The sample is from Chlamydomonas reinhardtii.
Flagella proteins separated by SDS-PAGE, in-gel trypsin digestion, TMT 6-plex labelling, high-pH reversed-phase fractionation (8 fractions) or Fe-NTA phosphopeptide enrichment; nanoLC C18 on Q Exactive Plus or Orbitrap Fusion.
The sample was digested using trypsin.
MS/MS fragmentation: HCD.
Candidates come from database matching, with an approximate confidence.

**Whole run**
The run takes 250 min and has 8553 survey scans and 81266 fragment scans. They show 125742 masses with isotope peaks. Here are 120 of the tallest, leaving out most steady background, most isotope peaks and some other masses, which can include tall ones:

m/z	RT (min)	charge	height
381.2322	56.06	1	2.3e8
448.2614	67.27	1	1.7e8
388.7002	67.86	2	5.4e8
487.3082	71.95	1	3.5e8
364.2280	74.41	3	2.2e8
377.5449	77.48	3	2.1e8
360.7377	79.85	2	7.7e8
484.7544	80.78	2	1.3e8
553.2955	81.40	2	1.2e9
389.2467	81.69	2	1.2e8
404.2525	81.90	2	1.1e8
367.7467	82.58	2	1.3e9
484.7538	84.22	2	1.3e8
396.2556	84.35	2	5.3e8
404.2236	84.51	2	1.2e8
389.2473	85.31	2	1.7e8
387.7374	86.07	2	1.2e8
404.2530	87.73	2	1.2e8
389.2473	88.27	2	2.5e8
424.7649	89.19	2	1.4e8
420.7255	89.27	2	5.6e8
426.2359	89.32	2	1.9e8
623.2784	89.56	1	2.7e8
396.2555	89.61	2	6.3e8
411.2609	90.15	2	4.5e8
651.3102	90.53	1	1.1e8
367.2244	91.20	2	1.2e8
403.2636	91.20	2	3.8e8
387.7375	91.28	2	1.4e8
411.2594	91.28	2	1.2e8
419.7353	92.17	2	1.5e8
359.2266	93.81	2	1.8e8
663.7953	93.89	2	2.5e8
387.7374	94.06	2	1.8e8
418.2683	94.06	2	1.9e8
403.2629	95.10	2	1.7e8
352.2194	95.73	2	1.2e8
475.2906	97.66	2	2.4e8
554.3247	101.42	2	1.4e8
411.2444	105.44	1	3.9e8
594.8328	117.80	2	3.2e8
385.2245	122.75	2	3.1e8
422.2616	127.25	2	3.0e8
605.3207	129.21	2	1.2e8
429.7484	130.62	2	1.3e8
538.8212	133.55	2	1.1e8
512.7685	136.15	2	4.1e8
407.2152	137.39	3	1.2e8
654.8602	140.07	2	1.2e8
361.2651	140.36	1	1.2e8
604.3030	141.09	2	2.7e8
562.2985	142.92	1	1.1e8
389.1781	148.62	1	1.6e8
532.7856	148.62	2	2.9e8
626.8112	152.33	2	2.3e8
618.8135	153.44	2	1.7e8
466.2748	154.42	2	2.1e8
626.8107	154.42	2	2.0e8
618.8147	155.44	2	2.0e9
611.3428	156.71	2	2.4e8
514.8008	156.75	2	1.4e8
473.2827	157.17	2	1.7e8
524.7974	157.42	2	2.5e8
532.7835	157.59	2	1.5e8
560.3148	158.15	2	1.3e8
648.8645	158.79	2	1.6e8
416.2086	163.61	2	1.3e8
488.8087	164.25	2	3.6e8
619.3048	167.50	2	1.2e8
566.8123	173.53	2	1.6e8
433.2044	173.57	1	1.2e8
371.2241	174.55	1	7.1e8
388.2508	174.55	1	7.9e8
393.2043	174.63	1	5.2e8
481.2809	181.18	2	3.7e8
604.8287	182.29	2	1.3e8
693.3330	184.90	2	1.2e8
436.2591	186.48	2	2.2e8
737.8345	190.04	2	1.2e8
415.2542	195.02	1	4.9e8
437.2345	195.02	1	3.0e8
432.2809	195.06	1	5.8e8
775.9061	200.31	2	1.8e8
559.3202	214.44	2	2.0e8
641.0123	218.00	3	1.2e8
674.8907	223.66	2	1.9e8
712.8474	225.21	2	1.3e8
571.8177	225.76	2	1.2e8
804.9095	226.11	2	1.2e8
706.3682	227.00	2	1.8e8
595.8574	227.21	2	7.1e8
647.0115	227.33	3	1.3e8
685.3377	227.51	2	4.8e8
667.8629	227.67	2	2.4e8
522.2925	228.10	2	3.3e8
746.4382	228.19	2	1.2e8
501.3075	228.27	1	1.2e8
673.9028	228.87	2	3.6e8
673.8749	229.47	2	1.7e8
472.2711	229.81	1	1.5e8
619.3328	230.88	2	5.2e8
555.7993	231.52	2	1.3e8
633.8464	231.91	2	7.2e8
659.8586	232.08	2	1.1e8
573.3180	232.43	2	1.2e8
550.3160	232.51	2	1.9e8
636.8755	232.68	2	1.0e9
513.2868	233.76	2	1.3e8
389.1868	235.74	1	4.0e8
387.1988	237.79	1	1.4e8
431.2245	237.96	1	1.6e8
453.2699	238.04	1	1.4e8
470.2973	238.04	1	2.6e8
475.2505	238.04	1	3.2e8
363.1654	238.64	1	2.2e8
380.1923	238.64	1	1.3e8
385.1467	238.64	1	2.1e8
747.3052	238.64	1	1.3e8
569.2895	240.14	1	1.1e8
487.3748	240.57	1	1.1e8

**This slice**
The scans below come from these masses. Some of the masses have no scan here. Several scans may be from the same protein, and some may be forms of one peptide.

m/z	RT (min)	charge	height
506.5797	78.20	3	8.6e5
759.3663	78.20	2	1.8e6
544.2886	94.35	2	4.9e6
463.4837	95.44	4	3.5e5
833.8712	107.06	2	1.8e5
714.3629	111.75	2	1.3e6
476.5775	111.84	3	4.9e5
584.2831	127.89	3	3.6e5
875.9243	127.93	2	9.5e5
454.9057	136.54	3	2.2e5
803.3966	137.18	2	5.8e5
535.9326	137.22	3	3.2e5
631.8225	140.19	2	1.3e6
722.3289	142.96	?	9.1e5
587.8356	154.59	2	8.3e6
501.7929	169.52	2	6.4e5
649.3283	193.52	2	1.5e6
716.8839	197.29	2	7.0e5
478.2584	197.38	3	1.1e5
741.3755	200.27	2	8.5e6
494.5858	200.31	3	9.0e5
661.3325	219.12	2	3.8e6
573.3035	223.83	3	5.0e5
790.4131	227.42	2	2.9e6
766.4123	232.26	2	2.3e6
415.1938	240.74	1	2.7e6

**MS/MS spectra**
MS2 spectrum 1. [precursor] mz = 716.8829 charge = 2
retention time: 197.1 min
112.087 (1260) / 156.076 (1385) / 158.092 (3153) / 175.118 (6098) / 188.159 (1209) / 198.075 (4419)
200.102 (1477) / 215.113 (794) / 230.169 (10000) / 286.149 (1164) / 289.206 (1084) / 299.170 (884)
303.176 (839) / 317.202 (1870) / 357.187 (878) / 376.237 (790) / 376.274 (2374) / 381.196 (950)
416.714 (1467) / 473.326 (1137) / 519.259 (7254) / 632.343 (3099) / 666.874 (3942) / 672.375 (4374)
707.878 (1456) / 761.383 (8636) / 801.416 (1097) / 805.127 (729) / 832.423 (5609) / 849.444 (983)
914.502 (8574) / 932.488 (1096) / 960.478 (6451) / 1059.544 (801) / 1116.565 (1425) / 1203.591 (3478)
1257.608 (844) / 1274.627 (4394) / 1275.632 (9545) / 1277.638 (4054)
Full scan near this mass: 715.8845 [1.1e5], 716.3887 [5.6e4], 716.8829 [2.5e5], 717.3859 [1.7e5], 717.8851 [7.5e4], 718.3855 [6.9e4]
Likeliest peptide: [TMT6plex]-SSDLEAQVAAGR
Probability: 99%
Next best: n/a
Source protein: Magnesium transporter MgtE intracellular domain-containing protein (CHLRE_07g337582v5, A0A2K3DKC8)
Peaks accounted for: 112.087 (immonium R-NH3) | 158.092 (y1-NH3) | 175.118 (y1) | 200.102 (int(AQ)) | 215.113 (y2-NH3) | 230.169 (intact tag) | 286.149 (y3-NH3) | 289.206 (a1) | 299.170 (int(AQV)) | 303.176 (y3) | 317.202 (b1) | 357.187 (y4-NH3) | 376.237 (a2) | 519.259 (b3) | 632.343 (b4) | 672.375 (y7) | 707.878 (p-H2O++) | 761.383 (b5) | 801.416 (y8) | 832.423 (b6) | 914.502 (y9) | 932.488 (a7) | 960.478 (b7) | 1059.544 (b8) | 1116.565 (y11)

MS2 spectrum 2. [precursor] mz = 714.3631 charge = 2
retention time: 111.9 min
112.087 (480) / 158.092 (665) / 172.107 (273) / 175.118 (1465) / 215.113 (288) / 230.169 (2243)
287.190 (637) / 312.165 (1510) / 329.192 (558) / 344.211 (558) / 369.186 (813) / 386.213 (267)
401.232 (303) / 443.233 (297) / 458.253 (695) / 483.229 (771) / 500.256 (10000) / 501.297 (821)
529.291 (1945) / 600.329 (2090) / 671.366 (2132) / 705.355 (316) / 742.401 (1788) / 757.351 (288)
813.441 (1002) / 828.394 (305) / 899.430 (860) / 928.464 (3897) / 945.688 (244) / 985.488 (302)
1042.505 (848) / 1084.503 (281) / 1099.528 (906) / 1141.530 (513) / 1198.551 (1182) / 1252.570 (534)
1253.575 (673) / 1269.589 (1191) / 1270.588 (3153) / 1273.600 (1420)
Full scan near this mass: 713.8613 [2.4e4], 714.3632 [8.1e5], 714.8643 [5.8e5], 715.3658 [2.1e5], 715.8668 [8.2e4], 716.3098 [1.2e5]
Likeliest peptide: [TMT6plex]-GGGGAAAAADGGGPGR
Probability: 99%
Next best: n/a
Source protein: Magnesium transporter MgtE intracellular domain-containing protein (CHLRE_07g337582v5, A0A2K3DKC8)
Peaks accounted for: 112.087 (immonium R-NH3) | 158.092 (y1-NH3) | 175.118 (y1) | 215.113 (y2-NH3) | 230.169 (intact tag) | 287.190 (b1) | 312.165 (y3-NH3) | 329.192 (y3) | 344.211 (b2) | 369.186 (y4-NH3) | 386.213 (y4) | 401.232 (b3) | 443.233 (y5) | 458.253 (b4) | 483.229 (y6-NH3) | 500.256 (y6) | 501.297 (a5) | 529.291 (b5) | 600.329 (b6) | 671.366 (b7) | 705.355 (p-H2O++) | 742.401 (b8) | 757.351 (y9) | 813.441 (b9) | 828.394 (y10) | 899.430 (y11) | 928.464 (b10) | 985.488 (b11) | 1042.505 (b12) | 1084.503 (y14) | 1099.528 (b13) | 1141.530 (y15)

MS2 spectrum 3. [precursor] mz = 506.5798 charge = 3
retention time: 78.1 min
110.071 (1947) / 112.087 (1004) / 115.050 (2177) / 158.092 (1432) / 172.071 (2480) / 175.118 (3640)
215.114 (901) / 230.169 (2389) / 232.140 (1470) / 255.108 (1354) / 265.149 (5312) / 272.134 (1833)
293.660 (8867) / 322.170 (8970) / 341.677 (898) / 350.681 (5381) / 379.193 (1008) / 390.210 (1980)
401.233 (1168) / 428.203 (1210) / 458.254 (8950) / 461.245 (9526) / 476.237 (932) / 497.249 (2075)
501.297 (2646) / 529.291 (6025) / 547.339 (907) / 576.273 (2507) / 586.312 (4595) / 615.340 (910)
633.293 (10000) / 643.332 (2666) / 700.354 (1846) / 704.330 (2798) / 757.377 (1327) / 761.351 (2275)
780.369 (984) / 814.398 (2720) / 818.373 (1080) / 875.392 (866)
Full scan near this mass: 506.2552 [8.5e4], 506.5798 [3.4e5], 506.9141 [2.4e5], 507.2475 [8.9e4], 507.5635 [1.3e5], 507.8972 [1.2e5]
Likeliest peptide: [TMT6plex]-GGGGAGGGGGAGDATNR
Probability: 99%
Next best: n/a
Source protein: Magnesium transporter MgtE intracellular domain-containing protein (CHLRE_07g337582v5, A0A2K3DKC8)
Peaks accounted for: 112.087 (immonium R-NH3) | 115.050 (int(GG)) | 158.092 (y1-NH3) | 172.071 (int(GGG)) | 175.118 (y1) | 230.169 (intact tag) | 272.134 (y2-NH3) | 390.210 (y3) | 401.233 (b3) | 458.254 (b4) | 461.245 (y4) | 501.297 (a5) | 529.291 (b5) | 576.273 (y5) | 586.312 (b6) | 615.340 (a7) | 633.293 (y6) | 643.332 (b7) | 700.354 (b8) | 704.330 (y7) | 757.377 (b9) | 761.351 (y8) | 814.398 (b10) | 818.373 (y9) | 875.392 (y10)

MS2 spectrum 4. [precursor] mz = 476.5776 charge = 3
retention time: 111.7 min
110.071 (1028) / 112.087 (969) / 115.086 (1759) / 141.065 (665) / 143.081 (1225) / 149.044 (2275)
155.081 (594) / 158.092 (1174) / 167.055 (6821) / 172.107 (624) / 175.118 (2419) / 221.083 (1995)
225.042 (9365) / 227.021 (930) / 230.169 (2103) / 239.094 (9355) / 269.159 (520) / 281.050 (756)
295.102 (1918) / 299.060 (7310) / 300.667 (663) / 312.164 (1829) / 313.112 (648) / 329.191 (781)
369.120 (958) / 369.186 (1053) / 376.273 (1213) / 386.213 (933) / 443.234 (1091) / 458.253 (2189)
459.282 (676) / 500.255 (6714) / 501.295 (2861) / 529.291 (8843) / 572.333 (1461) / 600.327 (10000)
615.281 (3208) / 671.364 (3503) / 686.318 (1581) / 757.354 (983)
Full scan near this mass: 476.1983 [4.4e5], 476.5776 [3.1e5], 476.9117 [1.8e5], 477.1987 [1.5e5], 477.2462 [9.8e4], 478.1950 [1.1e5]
The same neutral mass as scan 2, in a different charge state and at about the same time. The peaks in common include that scan's b6, b7, y1, y3, y4, y5, y6 and y9.
Likeliest peptide: [TMT6plex]-GGGGAAAAADGGGPGR
Probability: 99%
Next best: n/a
Source protein: Magnesium transporter MgtE intracellular domain-containing protein (CHLRE_07g337582v5, A0A2K3DKC8)
Peaks accounted for: 112.087 (immonium R-NH3) | 115.086 (int(AA-CO)) | 143.081 (int(AA)) | 155.081 (int(GP)) | 158.092 (y1-NH3) | 175.118 (y1) | 230.169 (intact tag) | 312.164 (y3-NH3) | 329.191 (y3) | 369.186 (y4-NH3) | 386.213 (y4) | 443.234 (y5) | 458.253 (b4) | 500.255 (y6) | 501.295 (a5) | 529.291 (b5) | 572.333 (a6) | 600.327 (b6) | 615.281 (y7) | 671.364 (b7) | 686.318 (y8) | 757.354 (y9)

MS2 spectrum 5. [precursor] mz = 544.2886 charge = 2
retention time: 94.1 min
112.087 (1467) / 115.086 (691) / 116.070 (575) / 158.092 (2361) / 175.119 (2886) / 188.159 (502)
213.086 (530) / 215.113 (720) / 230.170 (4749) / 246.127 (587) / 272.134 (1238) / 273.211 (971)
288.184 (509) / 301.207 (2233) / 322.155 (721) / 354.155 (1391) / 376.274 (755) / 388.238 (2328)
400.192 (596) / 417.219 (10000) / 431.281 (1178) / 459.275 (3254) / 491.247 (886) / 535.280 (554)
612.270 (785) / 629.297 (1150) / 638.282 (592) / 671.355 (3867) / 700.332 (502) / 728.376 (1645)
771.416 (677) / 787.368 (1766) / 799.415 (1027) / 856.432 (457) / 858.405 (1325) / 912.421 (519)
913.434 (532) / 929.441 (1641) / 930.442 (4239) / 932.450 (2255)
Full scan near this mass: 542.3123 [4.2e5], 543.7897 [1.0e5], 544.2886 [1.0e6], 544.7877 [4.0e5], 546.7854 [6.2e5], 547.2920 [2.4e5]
Likeliest peptide: [TMT6plex]-ASAPDGAGGR
Probability: 99%
Next best: n/a
Source protein: EF-hand domain-containing protein (CHLRE_01g036150v5, A0A2K3E723)
Peaks accounted for: 112.087 (immonium R-NH3) | 158.092 (y1-NH3) | 175.119 (y1) | 213.086 (int(PD)) | 215.113 (y2-NH3) | 230.170 (intact tag) | 272.134 (y3-NH3) | 273.211 (a1) | 301.207 (b1) | 388.238 (b2) | 400.192 (y5-NH3) | 417.219 (y5) | 431.281 (a3) | 459.275 (b3) | 535.280 (p-H2O++) | 612.270 (y7-NH3) | 629.297 (y7) | 671.355 (b5) | 700.332 (y8) | 728.376 (b6) | 771.416 (a7) | 787.368 (y9) | 799.415 (b7) | 856.432 (b8)

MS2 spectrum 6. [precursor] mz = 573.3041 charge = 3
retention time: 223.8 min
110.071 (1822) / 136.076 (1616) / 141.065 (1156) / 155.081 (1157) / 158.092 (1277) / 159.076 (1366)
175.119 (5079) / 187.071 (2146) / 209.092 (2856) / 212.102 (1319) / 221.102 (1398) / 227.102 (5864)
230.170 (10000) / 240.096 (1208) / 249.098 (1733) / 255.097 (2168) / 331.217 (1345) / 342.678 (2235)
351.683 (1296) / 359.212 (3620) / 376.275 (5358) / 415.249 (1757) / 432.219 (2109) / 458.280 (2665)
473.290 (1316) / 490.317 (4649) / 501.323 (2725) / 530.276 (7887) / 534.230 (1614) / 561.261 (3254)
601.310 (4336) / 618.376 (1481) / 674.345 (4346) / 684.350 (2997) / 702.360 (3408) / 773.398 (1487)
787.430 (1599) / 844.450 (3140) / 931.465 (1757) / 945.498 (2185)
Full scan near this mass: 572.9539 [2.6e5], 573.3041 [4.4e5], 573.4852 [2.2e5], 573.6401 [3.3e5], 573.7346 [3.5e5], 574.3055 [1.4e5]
Likeliest peptide: [TMT6plex]-GQDATATGLLEQER
Probability: 99%
Next best: n/a
Source protein: Uncharacterized protein (CHLRE_03g199759v5, A8JBN8)
Peaks accounted for: 141.065 (int(TG-H2O)) | 158.092 (y1-NH3) | 159.076 (int(TG)) | 175.119 (y1) | 187.071 (int(DA)) | 230.170 (intact tag) | 415.249 (b2) | 432.219 (y3) | 530.276 (b3) | 561.261 (y4) | 601.310 (b4) | 674.345 (y5) | 684.350 (b5-H2O) | 702.360 (b5) | 773.398 (b6) | 787.430 (y6) | 844.450 (y7) | 931.465 (b8) | 945.498 (y8)

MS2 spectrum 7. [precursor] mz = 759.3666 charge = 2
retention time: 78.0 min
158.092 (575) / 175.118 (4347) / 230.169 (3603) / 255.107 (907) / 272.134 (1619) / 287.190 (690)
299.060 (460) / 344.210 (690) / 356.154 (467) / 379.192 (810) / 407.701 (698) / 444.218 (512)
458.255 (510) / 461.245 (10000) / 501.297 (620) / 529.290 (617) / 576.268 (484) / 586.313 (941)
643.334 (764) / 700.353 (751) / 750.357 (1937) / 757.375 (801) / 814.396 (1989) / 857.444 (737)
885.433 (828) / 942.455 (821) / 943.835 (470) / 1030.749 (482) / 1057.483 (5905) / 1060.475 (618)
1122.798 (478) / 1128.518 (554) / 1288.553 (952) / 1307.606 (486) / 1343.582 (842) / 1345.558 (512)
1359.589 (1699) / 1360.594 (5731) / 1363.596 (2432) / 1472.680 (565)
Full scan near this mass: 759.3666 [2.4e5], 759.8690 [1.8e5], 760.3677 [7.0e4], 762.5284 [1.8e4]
The same neutral mass as scan 3, in a different charge state and at about the same time. The peaks in common include scan 3's b6, b7, b8, b9, b10, y1, y4 and y5.
Likeliest peptide: [TMT6plex]-GGGGAGGGGGAGDATNR
Probability: 99%
Next best: n/a
Source protein: Magnesium transporter MgtE intracellular domain-containing protein (CHLRE_07g337582v5, A0A2K3DKC8)
Peaks accounted for: 158.092 (y1-NH3) | 175.118 (y1) | 230.169 (intact tag) | 272.134 (y2-NH3) | 287.190 (b1) | 344.210 (b2) | 444.218 (y4-NH3) | 458.255 (b4) | 461.245 (y4) | 501.297 (a5) | 529.290 (b5) | 576.268 (y5) | 586.313 (b6) | 643.334 (b7) | 700.353 (b8) | 750.357 (p-H2O++) | 757.375 (b9) | 814.396 (b10) | 857.444 (a11) | 885.433 (b11) | 942.455 (b12) | 1057.483 (b13) | 1060.475 (y13) | 1128.518 (b14)

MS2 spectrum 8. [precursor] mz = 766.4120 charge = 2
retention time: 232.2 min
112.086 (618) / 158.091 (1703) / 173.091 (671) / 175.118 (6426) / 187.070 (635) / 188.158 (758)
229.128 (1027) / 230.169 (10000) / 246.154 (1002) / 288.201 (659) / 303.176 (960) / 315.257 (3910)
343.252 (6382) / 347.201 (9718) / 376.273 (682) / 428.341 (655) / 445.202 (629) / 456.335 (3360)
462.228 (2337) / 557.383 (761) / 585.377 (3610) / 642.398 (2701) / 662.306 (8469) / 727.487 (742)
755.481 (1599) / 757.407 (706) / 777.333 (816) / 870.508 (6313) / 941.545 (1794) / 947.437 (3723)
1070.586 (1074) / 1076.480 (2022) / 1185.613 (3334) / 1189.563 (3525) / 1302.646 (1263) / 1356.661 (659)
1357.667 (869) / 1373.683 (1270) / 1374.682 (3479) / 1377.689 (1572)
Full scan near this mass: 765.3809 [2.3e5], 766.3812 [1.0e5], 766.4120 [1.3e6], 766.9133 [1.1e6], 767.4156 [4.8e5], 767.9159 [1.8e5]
Likeliest peptide: [TMT6plex]-LLEGLDAEDTAR
Probability: 99%
Next best: n/a
Source protein: Magnesium transporter MgtE intracellular domain-containing protein (CHLRE_07g337582v5, A0A2K3DKC8)
Peaks accounted for: 112.086 (immonium R-NH3) | 158.091 (y1-NH3) | 173.091 (int(TA)) | 175.118 (y1) | 187.070 (int(EG)) | 229.128 (y2-NH3) | 230.169 (intact tag) | 246.154 (y2) | 315.257 (a1) | 343.252 (b1) | 347.201 (y3) | 428.341 (a2) | 445.202 (y4-NH3) | 456.335 (b2) | 462.228 (y4) | 557.383 (a3) | 585.377 (b3) | 642.398 (b4) | 662.306 (y6) | 727.487 (a5) | 755.481 (b5) | 757.407 (p-H2O++) | 777.333 (y7) | 870.508 (b6) | 941.545 (b7) | 947.437 (y9) | 1070.586 (b8) | 1076.480 (y10) | 1185.613 (b9) | 1189.563 (y11)

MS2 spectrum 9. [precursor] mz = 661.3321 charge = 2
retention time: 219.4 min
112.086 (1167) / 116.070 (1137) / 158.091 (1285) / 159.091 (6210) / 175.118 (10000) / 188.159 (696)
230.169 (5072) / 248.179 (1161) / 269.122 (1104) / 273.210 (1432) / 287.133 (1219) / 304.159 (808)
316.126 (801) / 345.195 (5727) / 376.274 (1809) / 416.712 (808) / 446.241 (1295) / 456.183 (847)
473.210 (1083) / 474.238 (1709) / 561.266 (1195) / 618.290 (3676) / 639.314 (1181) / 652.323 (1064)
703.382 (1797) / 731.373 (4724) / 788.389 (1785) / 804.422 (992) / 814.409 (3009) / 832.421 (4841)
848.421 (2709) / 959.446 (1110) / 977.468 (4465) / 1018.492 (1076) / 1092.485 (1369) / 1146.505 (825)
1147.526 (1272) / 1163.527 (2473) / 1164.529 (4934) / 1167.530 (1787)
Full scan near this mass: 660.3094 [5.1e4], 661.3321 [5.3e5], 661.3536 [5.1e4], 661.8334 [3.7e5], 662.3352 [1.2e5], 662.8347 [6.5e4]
Likeliest peptide: [TMT6plex]-DESGLTWER
Probability: 99%
Next best: n/a
Source protein: ABC transporter domain-containing protein (CHLRE_14g618400v5, A0A2K3CXR7)
Peaks accounted for: 112.086 (immonium R-NH3) | 158.091 (y1-NH3) | 159.091 (immonium W) | 175.118 (y1) | 230.169 (intact tag) | 287.133 (y2-NH3) | 304.159 (y2) | 316.126 (int(WE)) | 345.195 (b1) | 446.241 (a2) | 473.210 (y3-NH3) | 474.238 (b2) | 561.266 (b3) | 618.290 (b4) | 652.323 (p-H2O++) | 703.382 (a5) | 731.373 (b5) | 804.422 (a6) | 814.409 (b6-H2O) | 832.421 (b6) | 848.421 (y7) | 959.446 (y8-H2O) | 977.468 (y8) | 1018.492 (b7)

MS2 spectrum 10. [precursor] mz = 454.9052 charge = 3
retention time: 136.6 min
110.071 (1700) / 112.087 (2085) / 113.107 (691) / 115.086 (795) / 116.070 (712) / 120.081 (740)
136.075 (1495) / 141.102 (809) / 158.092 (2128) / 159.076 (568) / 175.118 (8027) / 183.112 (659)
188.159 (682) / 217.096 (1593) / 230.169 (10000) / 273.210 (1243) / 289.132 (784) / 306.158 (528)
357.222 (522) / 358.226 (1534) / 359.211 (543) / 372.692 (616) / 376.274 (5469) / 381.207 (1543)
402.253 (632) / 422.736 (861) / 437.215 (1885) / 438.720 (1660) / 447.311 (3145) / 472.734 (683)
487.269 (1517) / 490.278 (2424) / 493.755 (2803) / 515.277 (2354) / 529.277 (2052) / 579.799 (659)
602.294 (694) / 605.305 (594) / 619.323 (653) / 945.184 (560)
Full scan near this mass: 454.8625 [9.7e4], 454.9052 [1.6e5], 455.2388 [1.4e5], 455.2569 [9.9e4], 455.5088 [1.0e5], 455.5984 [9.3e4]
Likeliest peptide: [TMT6plex]-QEDRDALMR
Probability: 99%
Next best: n/a
Source protein: Magnesium transporter MgtE intracellular domain-containing protein (CHLRE_07g337582v5, A0A2K3DKC8)
Peaks accounted for: 112.087 (immonium R-NH3) | 158.092 (y1-NH3) | 175.118 (y1) | 230.169 (intact tag) | 289.132 (y2-NH3) | 306.158 (y2) | 358.226 (b1) | 372.692 (y6-NH3++) | 381.207 (y6++) | 437.215 (b5++) | 438.720 (y7++) | 472.734 (b6++) | 487.269 (b2) | 490.278 (y4) | 529.277 (b7++) | 602.294 (b3) | 605.305 (y5)

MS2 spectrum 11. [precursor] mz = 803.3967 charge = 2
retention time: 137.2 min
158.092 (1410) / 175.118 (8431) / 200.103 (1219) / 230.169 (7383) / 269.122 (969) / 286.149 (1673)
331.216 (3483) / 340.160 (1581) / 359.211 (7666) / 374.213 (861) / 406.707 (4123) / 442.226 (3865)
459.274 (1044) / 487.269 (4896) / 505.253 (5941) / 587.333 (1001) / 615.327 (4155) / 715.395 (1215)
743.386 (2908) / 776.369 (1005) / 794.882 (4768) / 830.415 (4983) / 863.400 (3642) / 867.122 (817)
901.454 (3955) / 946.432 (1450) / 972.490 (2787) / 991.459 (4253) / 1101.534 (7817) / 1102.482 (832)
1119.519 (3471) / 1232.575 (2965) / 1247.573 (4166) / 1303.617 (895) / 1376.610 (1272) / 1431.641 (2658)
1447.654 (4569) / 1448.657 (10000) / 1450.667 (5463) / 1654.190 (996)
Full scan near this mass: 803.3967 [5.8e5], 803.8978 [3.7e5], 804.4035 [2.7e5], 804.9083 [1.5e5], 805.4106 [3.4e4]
Likeliest peptide: [TMT6plex]-EQQQSAAEMAQR
Probability: 99%
Next best: n/a
Source protein: EF-hand domain-containing protein (CHLRE_01g036150v5, A0A2K3E723)
Peaks accounted for: 158.092 (y1-NH3) | 175.118 (y1) | 200.103 (int(AQ)) | 230.169 (intact tag) | 286.149 (y2-NH3) | 331.216 (a1) | 359.211 (b1) | 374.213 (y3) | 459.274 (a2) | 487.269 (b2) | 505.253 (y4) | 587.333 (a3) | 615.327 (b3) | 715.395 (a4) | 743.386 (b4) | 776.369 (y7) | 794.882 (p-NH3++) | 830.415 (b5) | 863.400 (y8) | 901.454 (b6) | 972.490 (b7) | 991.459 (y9) | 1101.534 (b8) | 1102.482 (y10-NH3) | 1119.519 (y10) | 1232.575 (b9) | 1247.573 (y11) | 1303.617 (b10)

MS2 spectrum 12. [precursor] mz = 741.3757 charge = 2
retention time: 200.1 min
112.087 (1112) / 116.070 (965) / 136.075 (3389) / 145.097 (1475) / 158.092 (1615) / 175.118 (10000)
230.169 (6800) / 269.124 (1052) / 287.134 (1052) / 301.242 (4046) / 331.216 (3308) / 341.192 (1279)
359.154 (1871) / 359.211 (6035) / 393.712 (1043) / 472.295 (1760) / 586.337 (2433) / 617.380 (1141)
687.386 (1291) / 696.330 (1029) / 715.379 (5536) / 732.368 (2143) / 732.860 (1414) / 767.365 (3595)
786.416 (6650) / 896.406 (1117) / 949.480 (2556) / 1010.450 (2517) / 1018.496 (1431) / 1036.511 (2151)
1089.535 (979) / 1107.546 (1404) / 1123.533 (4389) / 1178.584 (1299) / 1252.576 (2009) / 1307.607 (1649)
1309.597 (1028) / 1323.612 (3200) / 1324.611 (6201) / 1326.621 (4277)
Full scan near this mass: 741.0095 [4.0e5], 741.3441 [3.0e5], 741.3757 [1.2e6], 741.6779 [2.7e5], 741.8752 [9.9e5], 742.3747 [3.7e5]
Likeliest peptide: [TMT6plex]-ELNEAYSAAER
Probability: 99%
Next best: n/a
Source protein: Uncharacterized protein (CHLRE_03g199871v5, A0A2K3DZJ7)
Peaks accounted for: 112.087 (immonium R-NH3) | 136.075 (immonium Y) | 158.092 (y1-NH3) | 175.118 (y1) | 230.169 (intact tag) | 287.134 (y2-NH3) | 331.216 (a1) | 359.154 (int(SAAE)) | 359.211 (b1) | 472.295 (b2) | 586.337 (b3) | 687.386 (a4) | 696.330 (y6) | 715.379 (b4) | 732.368 (p-H2O++) | 732.860 (p-NH3++) | 767.365 (y7) | 786.416 (b5) | 896.406 (y8) | 949.480 (b6) | 1010.450 (y9) | 1018.496 (b7-H2O) | 1036.511 (b7) | 1089.535 (b8-H2O) | 1107.546 (b8) | 1123.533 (y10) | 1178.584 (b9)

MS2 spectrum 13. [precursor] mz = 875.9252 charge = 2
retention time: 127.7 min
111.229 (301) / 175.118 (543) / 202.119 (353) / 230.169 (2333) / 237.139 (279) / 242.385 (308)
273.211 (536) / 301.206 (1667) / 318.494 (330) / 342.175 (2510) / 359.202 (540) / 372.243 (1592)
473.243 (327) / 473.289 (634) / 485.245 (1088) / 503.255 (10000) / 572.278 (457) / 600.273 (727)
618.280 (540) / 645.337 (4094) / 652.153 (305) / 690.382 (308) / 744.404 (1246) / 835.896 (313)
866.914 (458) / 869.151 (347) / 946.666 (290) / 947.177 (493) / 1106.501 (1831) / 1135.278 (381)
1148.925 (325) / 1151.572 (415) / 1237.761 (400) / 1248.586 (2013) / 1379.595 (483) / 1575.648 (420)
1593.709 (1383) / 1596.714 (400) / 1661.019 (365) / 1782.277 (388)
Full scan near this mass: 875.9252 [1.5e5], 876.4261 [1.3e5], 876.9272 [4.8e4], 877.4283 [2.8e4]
Likeliest peptide: [TMT6plex]-AATGDVSGTGSN[Deamidated]GSPSR
Probability: 99%
Next best: n/a
Source protein: Magnesium transporter MgtE intracellular domain-containing protein (CHLRE_07g337582v5, A0A2K3DKC8)
Peaks accounted for: 175.118 (y1) | 230.169 (intact tag) | 273.211 (a1) | 301.206 (b1) | 342.175 (y3-NH3) | 359.202 (y3) | 372.243 (b2) | 473.289 (b3) | 485.245 (y5-H2O) | 503.255 (y5) | 600.273 (y6-H2O) | 618.280 (y6) | 645.337 (b5) | 744.404 (b6) | 866.914 (p-H2O++) | 1106.501 (y12) | 1248.586 (b12) | 1379.595 (y15)

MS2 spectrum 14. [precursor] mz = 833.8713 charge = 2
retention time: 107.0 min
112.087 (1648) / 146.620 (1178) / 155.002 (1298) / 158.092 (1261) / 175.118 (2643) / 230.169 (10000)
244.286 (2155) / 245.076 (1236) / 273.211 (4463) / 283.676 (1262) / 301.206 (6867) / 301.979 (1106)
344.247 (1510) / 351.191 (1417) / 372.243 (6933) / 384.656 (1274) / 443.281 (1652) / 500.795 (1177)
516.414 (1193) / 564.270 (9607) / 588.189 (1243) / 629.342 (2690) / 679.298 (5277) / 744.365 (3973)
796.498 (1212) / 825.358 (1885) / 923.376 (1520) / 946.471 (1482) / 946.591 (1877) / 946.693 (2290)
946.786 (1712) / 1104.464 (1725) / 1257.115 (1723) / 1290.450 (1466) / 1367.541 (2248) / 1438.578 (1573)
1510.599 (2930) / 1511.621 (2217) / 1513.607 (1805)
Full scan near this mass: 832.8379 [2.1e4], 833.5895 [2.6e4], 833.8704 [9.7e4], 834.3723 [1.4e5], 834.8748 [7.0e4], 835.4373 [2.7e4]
Likeliest peptide: [TMT6plex]-AAAGEDEDDASSSGR
Probability: 99%
Next best: n/a
Source protein: Uncharacterized protein (CHLRE_03g199871v5, A0A2K3DZJ7)
Peaks accounted for: 112.087 (immonium R-NH3) | 158.092 (y1-NH3) | 175.118 (y1) | 230.169 (intact tag) | 245.076 (int(ED)) | 273.211 (a1) | 301.206 (b1) | 344.247 (a2) | 372.243 (b2) | 443.281 (b3) | 564.270 (y6) | 629.342 (b5) | 679.298 (y7) | 744.365 (b6) | 825.358 (p-NH3++)

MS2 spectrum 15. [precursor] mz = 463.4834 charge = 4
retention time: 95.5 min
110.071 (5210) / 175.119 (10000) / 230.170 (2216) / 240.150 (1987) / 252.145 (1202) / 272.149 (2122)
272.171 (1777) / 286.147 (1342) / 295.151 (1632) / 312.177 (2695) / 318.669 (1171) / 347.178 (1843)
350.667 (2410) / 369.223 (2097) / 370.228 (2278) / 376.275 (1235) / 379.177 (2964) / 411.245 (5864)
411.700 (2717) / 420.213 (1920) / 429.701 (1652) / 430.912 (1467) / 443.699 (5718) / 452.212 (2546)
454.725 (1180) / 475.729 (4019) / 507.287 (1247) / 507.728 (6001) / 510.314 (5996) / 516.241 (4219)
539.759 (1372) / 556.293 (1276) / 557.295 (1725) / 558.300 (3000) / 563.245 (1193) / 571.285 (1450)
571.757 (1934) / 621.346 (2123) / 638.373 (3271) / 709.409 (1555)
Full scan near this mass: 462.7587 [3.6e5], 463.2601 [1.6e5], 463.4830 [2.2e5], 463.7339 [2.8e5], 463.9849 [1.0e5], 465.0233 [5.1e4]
Likeliest peptide: [TMT6plex]-GM[Oxidation]HEGEQQAQVVHR
Probability: 75%
Next best: [TMT6plex]-GMH[Oxidation]EGEQQAQVVHR (20%)
Too few site-determining ions to place the modification firmly.
Source protein: CBS domain-containing protein (CHLRE_11g467541v5, A0A2K3D779)
Peaks accounted for (top candidate): 110.071 (immonium H) | 175.119 (y1) | 230.170 (intact tag) | 286.147 (b3++) | 295.151 (y2-NH3) | 312.177 (y2) | 350.667 (b4++) | 370.228 (b2-CH4SO) | 379.177 (b5++) | 411.245 (y3) | 443.699 (b6++) | 507.287 (b3-CH4SO) | 507.728 (b7++) | 510.314 (y4) | 563.245 (b8-NH3++) | 571.285 (b3) | 571.757 (b8++) | 621.346 (y5-NH3) | 638.373 (y5) | 709.409 (y6)

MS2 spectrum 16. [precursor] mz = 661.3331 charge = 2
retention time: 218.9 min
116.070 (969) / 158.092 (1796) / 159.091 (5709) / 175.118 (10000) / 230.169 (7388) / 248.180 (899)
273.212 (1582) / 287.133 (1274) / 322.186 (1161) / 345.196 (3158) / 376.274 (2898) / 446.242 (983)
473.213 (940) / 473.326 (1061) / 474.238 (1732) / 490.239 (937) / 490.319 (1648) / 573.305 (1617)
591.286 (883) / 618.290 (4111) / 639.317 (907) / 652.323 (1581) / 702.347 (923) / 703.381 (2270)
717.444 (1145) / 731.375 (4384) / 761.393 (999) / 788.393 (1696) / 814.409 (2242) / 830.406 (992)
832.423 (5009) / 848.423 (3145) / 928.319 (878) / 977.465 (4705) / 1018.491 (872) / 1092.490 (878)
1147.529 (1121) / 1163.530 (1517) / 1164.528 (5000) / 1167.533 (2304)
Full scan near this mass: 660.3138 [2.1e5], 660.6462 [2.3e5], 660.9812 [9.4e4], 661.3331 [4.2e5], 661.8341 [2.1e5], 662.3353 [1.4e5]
The same precursor as scan 9. The peaks in common include scan 9's b2, b4, b5, b6, b7, y1, y7 and y8.
Likeliest peptide: [TMT6plex]-DESGLTWER
Probability: 99%
Next best: n/a
Source protein: ABC transporter domain-containing protein (CHLRE_14g618400v5, A0A2K3CXR7)
Peaks accounted for: 158.092 (y1-NH3) | 159.091 (immonium W) | 175.118 (y1) | 230.169 (intact tag) | 287.133 (y2-NH3) | 345.196 (b1) | 446.242 (a2) | 473.213 (y3-NH3) | 474.238 (b2) | 490.239 (y3) | 591.286 (y4) | 618.290 (b4) | 652.323 (p-H2O++) | 703.381 (a5) | 731.375 (b5) | 761.393 (y6) | 814.409 (b6-H2O) | 830.406 (y7-H2O) | 832.423 (b6) | 848.423 (y7) | 977.465 (y8) | 1018.491 (b7)

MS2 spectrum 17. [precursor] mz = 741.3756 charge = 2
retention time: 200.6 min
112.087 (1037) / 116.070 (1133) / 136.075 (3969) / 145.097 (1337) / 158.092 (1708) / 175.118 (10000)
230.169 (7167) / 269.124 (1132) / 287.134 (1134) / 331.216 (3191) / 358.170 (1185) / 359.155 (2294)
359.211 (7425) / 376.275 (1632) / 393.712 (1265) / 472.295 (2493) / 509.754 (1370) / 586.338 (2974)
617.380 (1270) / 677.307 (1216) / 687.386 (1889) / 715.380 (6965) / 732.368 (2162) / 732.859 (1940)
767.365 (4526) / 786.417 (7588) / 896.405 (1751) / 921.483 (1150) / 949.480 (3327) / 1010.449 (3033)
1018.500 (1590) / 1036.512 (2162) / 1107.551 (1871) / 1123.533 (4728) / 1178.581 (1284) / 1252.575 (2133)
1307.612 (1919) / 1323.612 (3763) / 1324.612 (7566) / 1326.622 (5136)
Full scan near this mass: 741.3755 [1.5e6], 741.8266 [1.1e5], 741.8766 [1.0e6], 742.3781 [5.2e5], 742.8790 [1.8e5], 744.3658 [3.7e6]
The same precursor as scan 12. The peaks in common include that scan's b7, b8, b9, y1, y7, y8, y9 and y10.
Likeliest peptide: [TMT6plex]-ELNEAYSAAER
Probability: 99%
Next best: n/a
Source protein: Uncharacterized protein (CHLRE_03g199871v5, A0A2K3DZJ7)
Peaks accounted for: 112.087 (immonium R-NH3) | 136.075 (immonium Y) | 158.092 (y1-NH3) | 175.118 (y1) | 230.169 (intact tag) | 287.134 (y2-NH3) | 331.216 (a1) | 358.170 (y3-NH3) | 359.155 (int(SAAE)) | 359.211 (b1) | 472.295 (b2) | 586.338 (b3) | 687.386 (a4) | 715.380 (b4) | 732.368 (p-H2O++) | 732.859 (p-NH3++) | 767.365 (y7) | 786.417 (b5) | 896.405 (y8) | 921.483 (a6) | 949.480 (b6) | 1010.449 (y9) | 1018.500 (b7-H2O) | 1036.512 (b7) | 1107.551 (b8) | 1123.533 (y10) | 1178.581 (b9)

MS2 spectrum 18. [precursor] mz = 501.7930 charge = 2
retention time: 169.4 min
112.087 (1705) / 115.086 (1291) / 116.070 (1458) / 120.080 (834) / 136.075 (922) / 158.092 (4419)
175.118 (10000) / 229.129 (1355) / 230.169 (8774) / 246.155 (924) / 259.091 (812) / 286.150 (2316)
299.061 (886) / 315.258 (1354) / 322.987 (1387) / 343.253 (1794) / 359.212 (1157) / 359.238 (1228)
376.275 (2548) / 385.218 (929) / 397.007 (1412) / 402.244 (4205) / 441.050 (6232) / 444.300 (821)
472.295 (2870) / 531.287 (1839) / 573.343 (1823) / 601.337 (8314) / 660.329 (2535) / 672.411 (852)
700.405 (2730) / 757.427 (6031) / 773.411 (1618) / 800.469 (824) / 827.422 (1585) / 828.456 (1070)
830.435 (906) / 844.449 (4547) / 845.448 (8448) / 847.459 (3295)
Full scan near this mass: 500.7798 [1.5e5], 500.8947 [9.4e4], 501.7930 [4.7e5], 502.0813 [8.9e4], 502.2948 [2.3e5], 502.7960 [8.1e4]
Likeliest peptide: [TMT6plex]-LEEVGAR
Probability: 99%
Next best: n/a
Source protein: CBS domain-containing protein (CHLRE_11g467541v5, A0A2K3D779)
Peaks accounted for: 112.087 (immonium R-NH3) | 158.092 (y1-NH3) | 175.118 (y1) | 229.129 (y2-NH3) | 230.169 (intact tag) | 246.155 (y2) | 259.091 (int(EE)) | 286.150 (y3-NH3) | 315.258 (a1) | 343.253 (b1) | 385.218 (y4-NH3) | 402.244 (y4) | 444.300 (a2) | 472.295 (b2) | 531.287 (y5) | 573.343 (a3) | 601.337 (b3) | 660.329 (y6) | 672.411 (a4) | 700.405 (b4) | 757.427 (b5) | 800.469 (a6) | 828.456 (b6)

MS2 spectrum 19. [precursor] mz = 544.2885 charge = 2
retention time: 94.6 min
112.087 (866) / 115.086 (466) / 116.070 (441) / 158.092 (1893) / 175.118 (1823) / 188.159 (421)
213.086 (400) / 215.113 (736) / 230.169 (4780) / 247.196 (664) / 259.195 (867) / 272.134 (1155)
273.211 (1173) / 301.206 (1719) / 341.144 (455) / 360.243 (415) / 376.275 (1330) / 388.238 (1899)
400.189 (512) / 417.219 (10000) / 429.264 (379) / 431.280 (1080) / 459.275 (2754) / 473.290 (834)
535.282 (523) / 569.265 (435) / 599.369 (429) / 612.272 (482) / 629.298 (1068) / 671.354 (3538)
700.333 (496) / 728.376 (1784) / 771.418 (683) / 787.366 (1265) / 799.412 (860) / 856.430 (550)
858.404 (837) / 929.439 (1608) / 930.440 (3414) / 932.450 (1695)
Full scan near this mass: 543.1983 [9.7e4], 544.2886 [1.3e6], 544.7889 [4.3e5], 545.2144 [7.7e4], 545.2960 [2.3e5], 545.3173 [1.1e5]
The same precursor as scan 5. Shared peaks include that scan's b6, b7, b8, y1, y5, y7, y8 and y9.
Likeliest peptide: [TMT6plex]-ASAPDGAGGR
Probability: 99%
Next best: n/a
Source protein: EF-hand domain-containing protein (CHLRE_01g036150v5, A0A2K3E723)
Peaks accounted for: 112.087 (immonium R-NH3) | 158.092 (y1-NH3) | 175.118 (y1) | 213.086 (int(PD)) | 215.113 (y2-NH3) | 230.169 (intact tag) | 272.134 (y3-NH3) | 273.211 (a1) | 301.206 (b1) | 341.144 (int(APDG)) | 360.243 (a2) | 388.238 (b2) | 400.189 (y5-NH3) | 417.219 (y5) | 431.280 (a3) | 459.275 (b3) | 535.282 (p-H2O++) | 612.272 (y7-NH3) | 629.298 (y7) | 671.354 (b5) | 700.333 (y8) | 728.376 (b6) | 771.418 (a7) | 787.366 (y9) | 799.412 (b7) | 856.430 (b8)

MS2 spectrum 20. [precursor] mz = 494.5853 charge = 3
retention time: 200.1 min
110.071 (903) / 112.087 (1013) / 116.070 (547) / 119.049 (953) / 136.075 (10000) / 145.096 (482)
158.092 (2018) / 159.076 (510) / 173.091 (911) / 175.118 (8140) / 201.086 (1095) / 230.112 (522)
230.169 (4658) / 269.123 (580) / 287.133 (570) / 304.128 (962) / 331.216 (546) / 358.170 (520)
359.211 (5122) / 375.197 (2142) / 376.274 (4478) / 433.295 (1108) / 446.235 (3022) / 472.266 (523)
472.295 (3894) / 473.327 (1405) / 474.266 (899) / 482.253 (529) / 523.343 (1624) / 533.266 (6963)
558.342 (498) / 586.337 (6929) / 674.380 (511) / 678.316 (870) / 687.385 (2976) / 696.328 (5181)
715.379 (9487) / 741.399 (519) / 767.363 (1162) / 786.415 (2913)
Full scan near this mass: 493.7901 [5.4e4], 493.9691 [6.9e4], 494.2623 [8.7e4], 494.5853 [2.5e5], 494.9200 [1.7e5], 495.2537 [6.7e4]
Same neutral mass as scan 17, at another charge and at about the same time. Recurring here: that scan's b1, b2, b3, b4, b5, y1 and y7.
Likeliest peptide: [TMT6plex]-ELNEAYSAAER
Probability: 99%
Next best: n/a
Source protein: Uncharacterized protein (CHLRE_03g199871v5, A0A2K3DZJ7)
Peaks accounted for: 112.087 (immonium R-NH3) | 136.075 (immonium Y) | 158.092 (y1-NH3) | 159.076 (int(SA)) | 173.091 (int(EA-CO)) | 175.118 (y1) | 201.086 (int(EA)) | 230.112 (int(SAA)) | 230.169 (intact tag) | 287.133 (y2-NH3) | 331.216 (a1) | 358.170 (y3-NH3) | 359.211 (b1) | 375.197 (y3) | 446.235 (y4) | 472.295 (b2) | 533.266 (y5) | 558.342 (a3) | 586.337 (b3) | 678.316 (y6-H2O) | 687.385 (a4) | 696.328 (y6) | 715.379 (b4) | 767.363 (y7) | 786.415 (b5)

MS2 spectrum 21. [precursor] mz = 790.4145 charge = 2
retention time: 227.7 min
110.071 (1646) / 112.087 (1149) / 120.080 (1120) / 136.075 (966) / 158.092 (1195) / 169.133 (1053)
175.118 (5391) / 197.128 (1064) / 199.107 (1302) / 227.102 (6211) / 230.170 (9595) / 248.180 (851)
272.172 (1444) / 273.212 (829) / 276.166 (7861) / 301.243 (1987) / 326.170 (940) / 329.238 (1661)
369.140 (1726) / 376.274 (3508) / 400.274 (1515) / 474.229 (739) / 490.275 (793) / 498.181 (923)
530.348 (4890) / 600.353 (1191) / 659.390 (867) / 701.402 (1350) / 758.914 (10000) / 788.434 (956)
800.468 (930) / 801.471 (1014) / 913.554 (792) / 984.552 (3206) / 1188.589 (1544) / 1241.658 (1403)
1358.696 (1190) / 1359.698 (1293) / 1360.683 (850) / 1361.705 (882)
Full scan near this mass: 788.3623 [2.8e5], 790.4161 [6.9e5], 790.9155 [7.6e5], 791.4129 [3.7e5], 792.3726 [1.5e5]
Likeliest peptide: [TMT6plex]-VAAETVLEM[Oxidation]DTR
Probability: 95%
Next best: n/a
Source protein: Magnesium transporter MgtE intracellular domain-containing protein (CHLRE_07g337582v5, A0A2K3DKC8)
Peaks accounted for: 112.087 (immonium R-NH3) | 158.092 (y1-NH3) | 175.118 (y1) | 230.170 (intact tag) | 276.166 (y2) | 301.243 (a1) | 329.238 (b1) | 400.274 (b2) | 474.229 (y4-CH4SO) | 600.353 (b4) | 701.402 (b5) | 800.468 (b6) | 913.554 (b7)

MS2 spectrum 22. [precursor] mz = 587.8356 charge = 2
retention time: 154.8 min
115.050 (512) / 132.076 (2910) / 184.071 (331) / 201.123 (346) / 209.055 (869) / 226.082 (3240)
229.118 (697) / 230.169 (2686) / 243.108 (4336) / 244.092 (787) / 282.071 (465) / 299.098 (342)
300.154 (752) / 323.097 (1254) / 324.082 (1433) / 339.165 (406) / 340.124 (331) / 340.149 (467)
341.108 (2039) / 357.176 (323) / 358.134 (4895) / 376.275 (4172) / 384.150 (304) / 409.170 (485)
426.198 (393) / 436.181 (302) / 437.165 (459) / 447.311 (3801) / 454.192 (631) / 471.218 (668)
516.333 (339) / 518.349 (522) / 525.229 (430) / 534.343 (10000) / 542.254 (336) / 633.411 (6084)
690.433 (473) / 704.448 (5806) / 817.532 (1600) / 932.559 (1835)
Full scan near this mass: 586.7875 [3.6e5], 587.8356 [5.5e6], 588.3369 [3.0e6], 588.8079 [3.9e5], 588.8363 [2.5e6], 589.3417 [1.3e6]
Likeliest peptide: NQDLAVSAK[TMT6plex]
Probability: 99%
Next best: n/a
Source protein: AAA+ ATPase domain-containing protein (CHLRE_11g476050v5, A0A2K3D8D3)
Peaks accounted for: 201.123 (int(DL-CO)) | 226.082 (b2-NH3) | 229.118 (int(DL)) | 230.169 (intact tag) | 243.108 (b2) | 244.092 (int(QD)) | 300.154 (int(DLA)) | 340.124 (b3-H2O) | 341.108 (b3-NH3) | 357.176 (int(QDL)) | 358.134 (b3) | 376.275 (y1) | 447.311 (y2) | 454.192 (b4-NH3) | 471.218 (b4) | 516.333 (y3-H2O) | 525.229 (b5-NH3) | 534.343 (y3) | 542.254 (b5) | 633.411 (y4) | 704.448 (y5) | 817.532 (y6) | 932.559 (y7)

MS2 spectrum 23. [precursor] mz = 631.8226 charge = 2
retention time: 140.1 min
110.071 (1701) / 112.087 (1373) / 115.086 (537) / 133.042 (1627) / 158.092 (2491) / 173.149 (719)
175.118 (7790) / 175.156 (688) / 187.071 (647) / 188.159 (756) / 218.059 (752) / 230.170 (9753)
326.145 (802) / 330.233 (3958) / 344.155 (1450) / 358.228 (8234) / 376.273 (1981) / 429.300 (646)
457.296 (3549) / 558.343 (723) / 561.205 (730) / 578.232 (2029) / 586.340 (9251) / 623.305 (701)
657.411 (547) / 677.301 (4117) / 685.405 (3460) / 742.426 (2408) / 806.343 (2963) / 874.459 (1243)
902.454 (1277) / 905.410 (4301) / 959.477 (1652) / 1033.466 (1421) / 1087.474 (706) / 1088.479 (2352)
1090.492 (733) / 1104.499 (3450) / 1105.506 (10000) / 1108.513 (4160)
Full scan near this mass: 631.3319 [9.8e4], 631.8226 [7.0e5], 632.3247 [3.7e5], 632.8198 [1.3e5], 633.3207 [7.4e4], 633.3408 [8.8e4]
Likeliest peptide: [TMT6plex]-QVEVGC[Carbamidomethyl]GER
Probability: 99%
Next best: n/a
Source protein: Magnesium transporter MgtE intracellular domain-containing protein (CHLRE_07g337582v5, A0A2K3DKC8)
Peaks accounted for: 112.087 (immonium R-NH3) | 133.042 (immonium C(cam)) | 158.092 (y1-NH3) | 175.118 (y1) | 187.071 (int(GE)) | 218.059 (int(GC[Carbamidomethyl])) | 230.170 (intact tag) | 330.233 (a1) | 344.155 (y3-NH3) | 358.228 (b1) | 429.300 (a2) | 457.296 (b2) | 558.343 (a3) | 561.205 (y5-NH3) | 578.232 (y5) | 586.340 (b3) | 623.305 (p-NH3++) | 657.411 (a4) | 677.301 (y6) | 685.405 (b4) | 742.426 (b5) | 806.343 (y7) | 874.459 (a6) | 902.454 (b6) | 905.410 (y8) | 959.477 (b7)

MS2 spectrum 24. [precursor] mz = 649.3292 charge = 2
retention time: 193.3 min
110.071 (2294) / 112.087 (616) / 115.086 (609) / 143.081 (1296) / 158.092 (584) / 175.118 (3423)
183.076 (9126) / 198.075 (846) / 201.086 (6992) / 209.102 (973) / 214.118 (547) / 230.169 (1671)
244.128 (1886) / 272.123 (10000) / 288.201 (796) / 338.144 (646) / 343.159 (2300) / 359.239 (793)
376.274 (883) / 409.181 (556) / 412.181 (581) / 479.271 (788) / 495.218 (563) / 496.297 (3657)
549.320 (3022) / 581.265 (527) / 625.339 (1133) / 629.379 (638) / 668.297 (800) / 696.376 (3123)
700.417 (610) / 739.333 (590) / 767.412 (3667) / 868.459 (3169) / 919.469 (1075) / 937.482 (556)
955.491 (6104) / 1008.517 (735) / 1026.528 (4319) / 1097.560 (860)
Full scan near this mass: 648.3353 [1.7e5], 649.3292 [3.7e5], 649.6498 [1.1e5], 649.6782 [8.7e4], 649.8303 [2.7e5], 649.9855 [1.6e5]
Likeliest peptide: [Acetyl]-SAAASTAAEHALR
Probability: 99%
Next best: n/a
Source protein: Ketoreductase domain-containing protein (CHLRE_16g682100v5, A8IS20)
Peaks accounted for: 110.071 (immonium H) | 112.087 (immonium R-NH3) | 115.086 (int(AA-CO)) | 143.081 (int(AA)) | 158.092 (y1-NH3) | 175.118 (y1) | 183.076 (b2-H2O) | 201.086 (b2) | 209.102 (int(HA)) | 214.118 (int(AAA)) | 244.128 (a3) | 272.123 (b3) | 288.201 (y2) | 338.144 (int(AEH)) | 343.159 (b4) | 359.239 (y3) | 409.181 (int(AAEH)) | 412.181 (b5-H2O) | 479.271 (y4-NH3) | 496.297 (y4) | 625.339 (y5) | 696.376 (y6) | 767.412 (y7) | 868.459 (y8) | 937.482 (y9-H2O) | 955.491 (y9) | 1008.517 (y10-H2O) | 1026.528 (y10) | 1097.560 (y11)

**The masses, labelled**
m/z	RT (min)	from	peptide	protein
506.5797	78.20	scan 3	[TMT6plex]-GGGGAGGGGGAGDATNR	Magnesium transporter MgtE intracellular domain-containing protein (A0A2K3DKC8)
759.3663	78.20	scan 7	[TMT6plex]-GGGGAGGGGGAGDATNR	Magnesium transporter MgtE intracellular domain-containing protein (A0A2K3DKC8)
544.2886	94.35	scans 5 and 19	[TMT6plex]-ASAPDGAGGR	EF-hand domain-containing protein (A0A2K3E723)
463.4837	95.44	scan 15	[TMT6plex]-GM[Oxidation]HEGEQQAQVVHR (site uncertain)	CBS domain-containing protein (A0A2K3D779)
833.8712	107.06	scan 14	[TMT6plex]-AAAGEDEDDASSSGR	Uncharacterized protein (A0A2K3DZJ7)
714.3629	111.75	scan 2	[TMT6plex]-GGGGAAAAADGGGPGR	Magnesium transporter MgtE intracellular domain-containing protein (A0A2K3DKC8)
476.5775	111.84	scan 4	[TMT6plex]-GGGGAAAAADGGGPGR	Magnesium transporter MgtE intracellular domain-containing protein (A0A2K3DKC8)
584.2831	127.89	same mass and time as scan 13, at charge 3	[TMT6plex]-AATGDVSGTGSN[Deamidated]GSPSR	Magnesium transporter MgtE intracellular domain-containing protein (A0A2K3DKC8)
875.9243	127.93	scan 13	[TMT6plex]-AATGDVSGTGSN[Deamidated]GSPSR	Magnesium transporter MgtE intracellular domain-containing protein (A0A2K3DKC8)
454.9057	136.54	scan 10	[TMT6plex]-QEDRDALMR	Magnesium transporter MgtE intracellular domain-containing protein (A0A2K3DKC8)
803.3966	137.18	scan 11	[TMT6plex]-EQQQSAAEMAQR	EF-hand domain-containing protein (A0A2K3E723)
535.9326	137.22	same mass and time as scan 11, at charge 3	[TMT6plex]-EQQQSAAEMAQR	EF-hand domain-containing protein (A0A2K3E723)
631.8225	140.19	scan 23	[TMT6plex]-QVEVGC[Carbamidomethyl]GER	Magnesium transporter MgtE intracellular domain-containing protein (A0A2K3DKC8)
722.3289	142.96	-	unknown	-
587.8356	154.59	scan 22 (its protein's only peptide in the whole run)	NQDLAVSAK[TMT6plex]	AAA+ ATPase domain-containing protein (A0A2K3D8D3) (rests on one peptide)
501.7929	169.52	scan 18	[TMT6plex]-LEEVGAR	CBS domain-containing protein (A0A2K3D779)
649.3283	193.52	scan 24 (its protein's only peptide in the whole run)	[Acetyl]-SAAASTAAEHALR	Ketoreductase domain-containing protein (A8IS20) (rests on one peptide)
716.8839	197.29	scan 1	[TMT6plex]-SSDLEAQVAAGR	Magnesium transporter MgtE intracellular domain-containing protein (A0A2K3DKC8)
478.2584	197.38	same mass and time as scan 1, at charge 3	[TMT6plex]-SSDLEAQVAAGR	Magnesium transporter MgtE intracellular domain-containing protein (A0A2K3DKC8)
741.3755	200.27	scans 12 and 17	[TMT6plex]-ELNEAYSAAER	Uncharacterized protein (A0A2K3DZJ7)
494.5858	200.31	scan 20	[TMT6plex]-ELNEAYSAAER	Uncharacterized protein (A0A2K3DZJ7)
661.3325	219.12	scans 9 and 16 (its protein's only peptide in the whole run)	[TMT6plex]-DESGLTWER	ABC transporter domain-containing protein (A0A2K3CXR7) (rests on one peptide)
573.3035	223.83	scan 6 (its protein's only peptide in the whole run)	[TMT6plex]-GQDATATGLLEQER	Uncharacterized protein (A8JBN8) (rests on one peptide)
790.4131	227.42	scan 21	[TMT6plex]-VAAETVLEM[Oxidation]DTR	Magnesium transporter MgtE intracellular domain-containing protein (A0A2K3DKC8)
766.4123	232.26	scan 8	[TMT6plex]-LLEGLDAEDTAR	Magnesium transporter MgtE intracellular domain-containing protein (A0A2K3DKC8)
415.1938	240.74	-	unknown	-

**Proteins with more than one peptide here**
- Scans 1, 2, 3, 4, 7, 8, 10, 13, 21 and 23: 8 peptides of Magnesium transporter MgtE intracellular domain-containing protein (CHLRE_07g337582v5, A0A2K3DKC8). These scans cover residues 40-56, 862-870, 1100-1111, 1315-1326, 1432-1440, 1742-1753, 1776-1791 and 2322-2338 of its 2611 residues.
- Scans 5, 11 and 19: 2 peptides of EF-hand domain-containing protein (CHLRE_01g036150v5, A0A2K3E723). These scans cover residues 27-36 and 331-342 of its 854 residues.
- Scans 12, 14, 17 and 20: 2 peptides of Uncharacterized protein (CHLRE_03g199871v5, A0A2K3DZJ7). These scans cover residues 426-440 and 1050-1060 of its 1315 residues.
- Scans 15 and 18: 2 peptides of CBS domain-containing protein (CHLRE_11g467541v5, A0A2K3D779). These scans cover residues 211-217 and 232-245 of its 563 residues.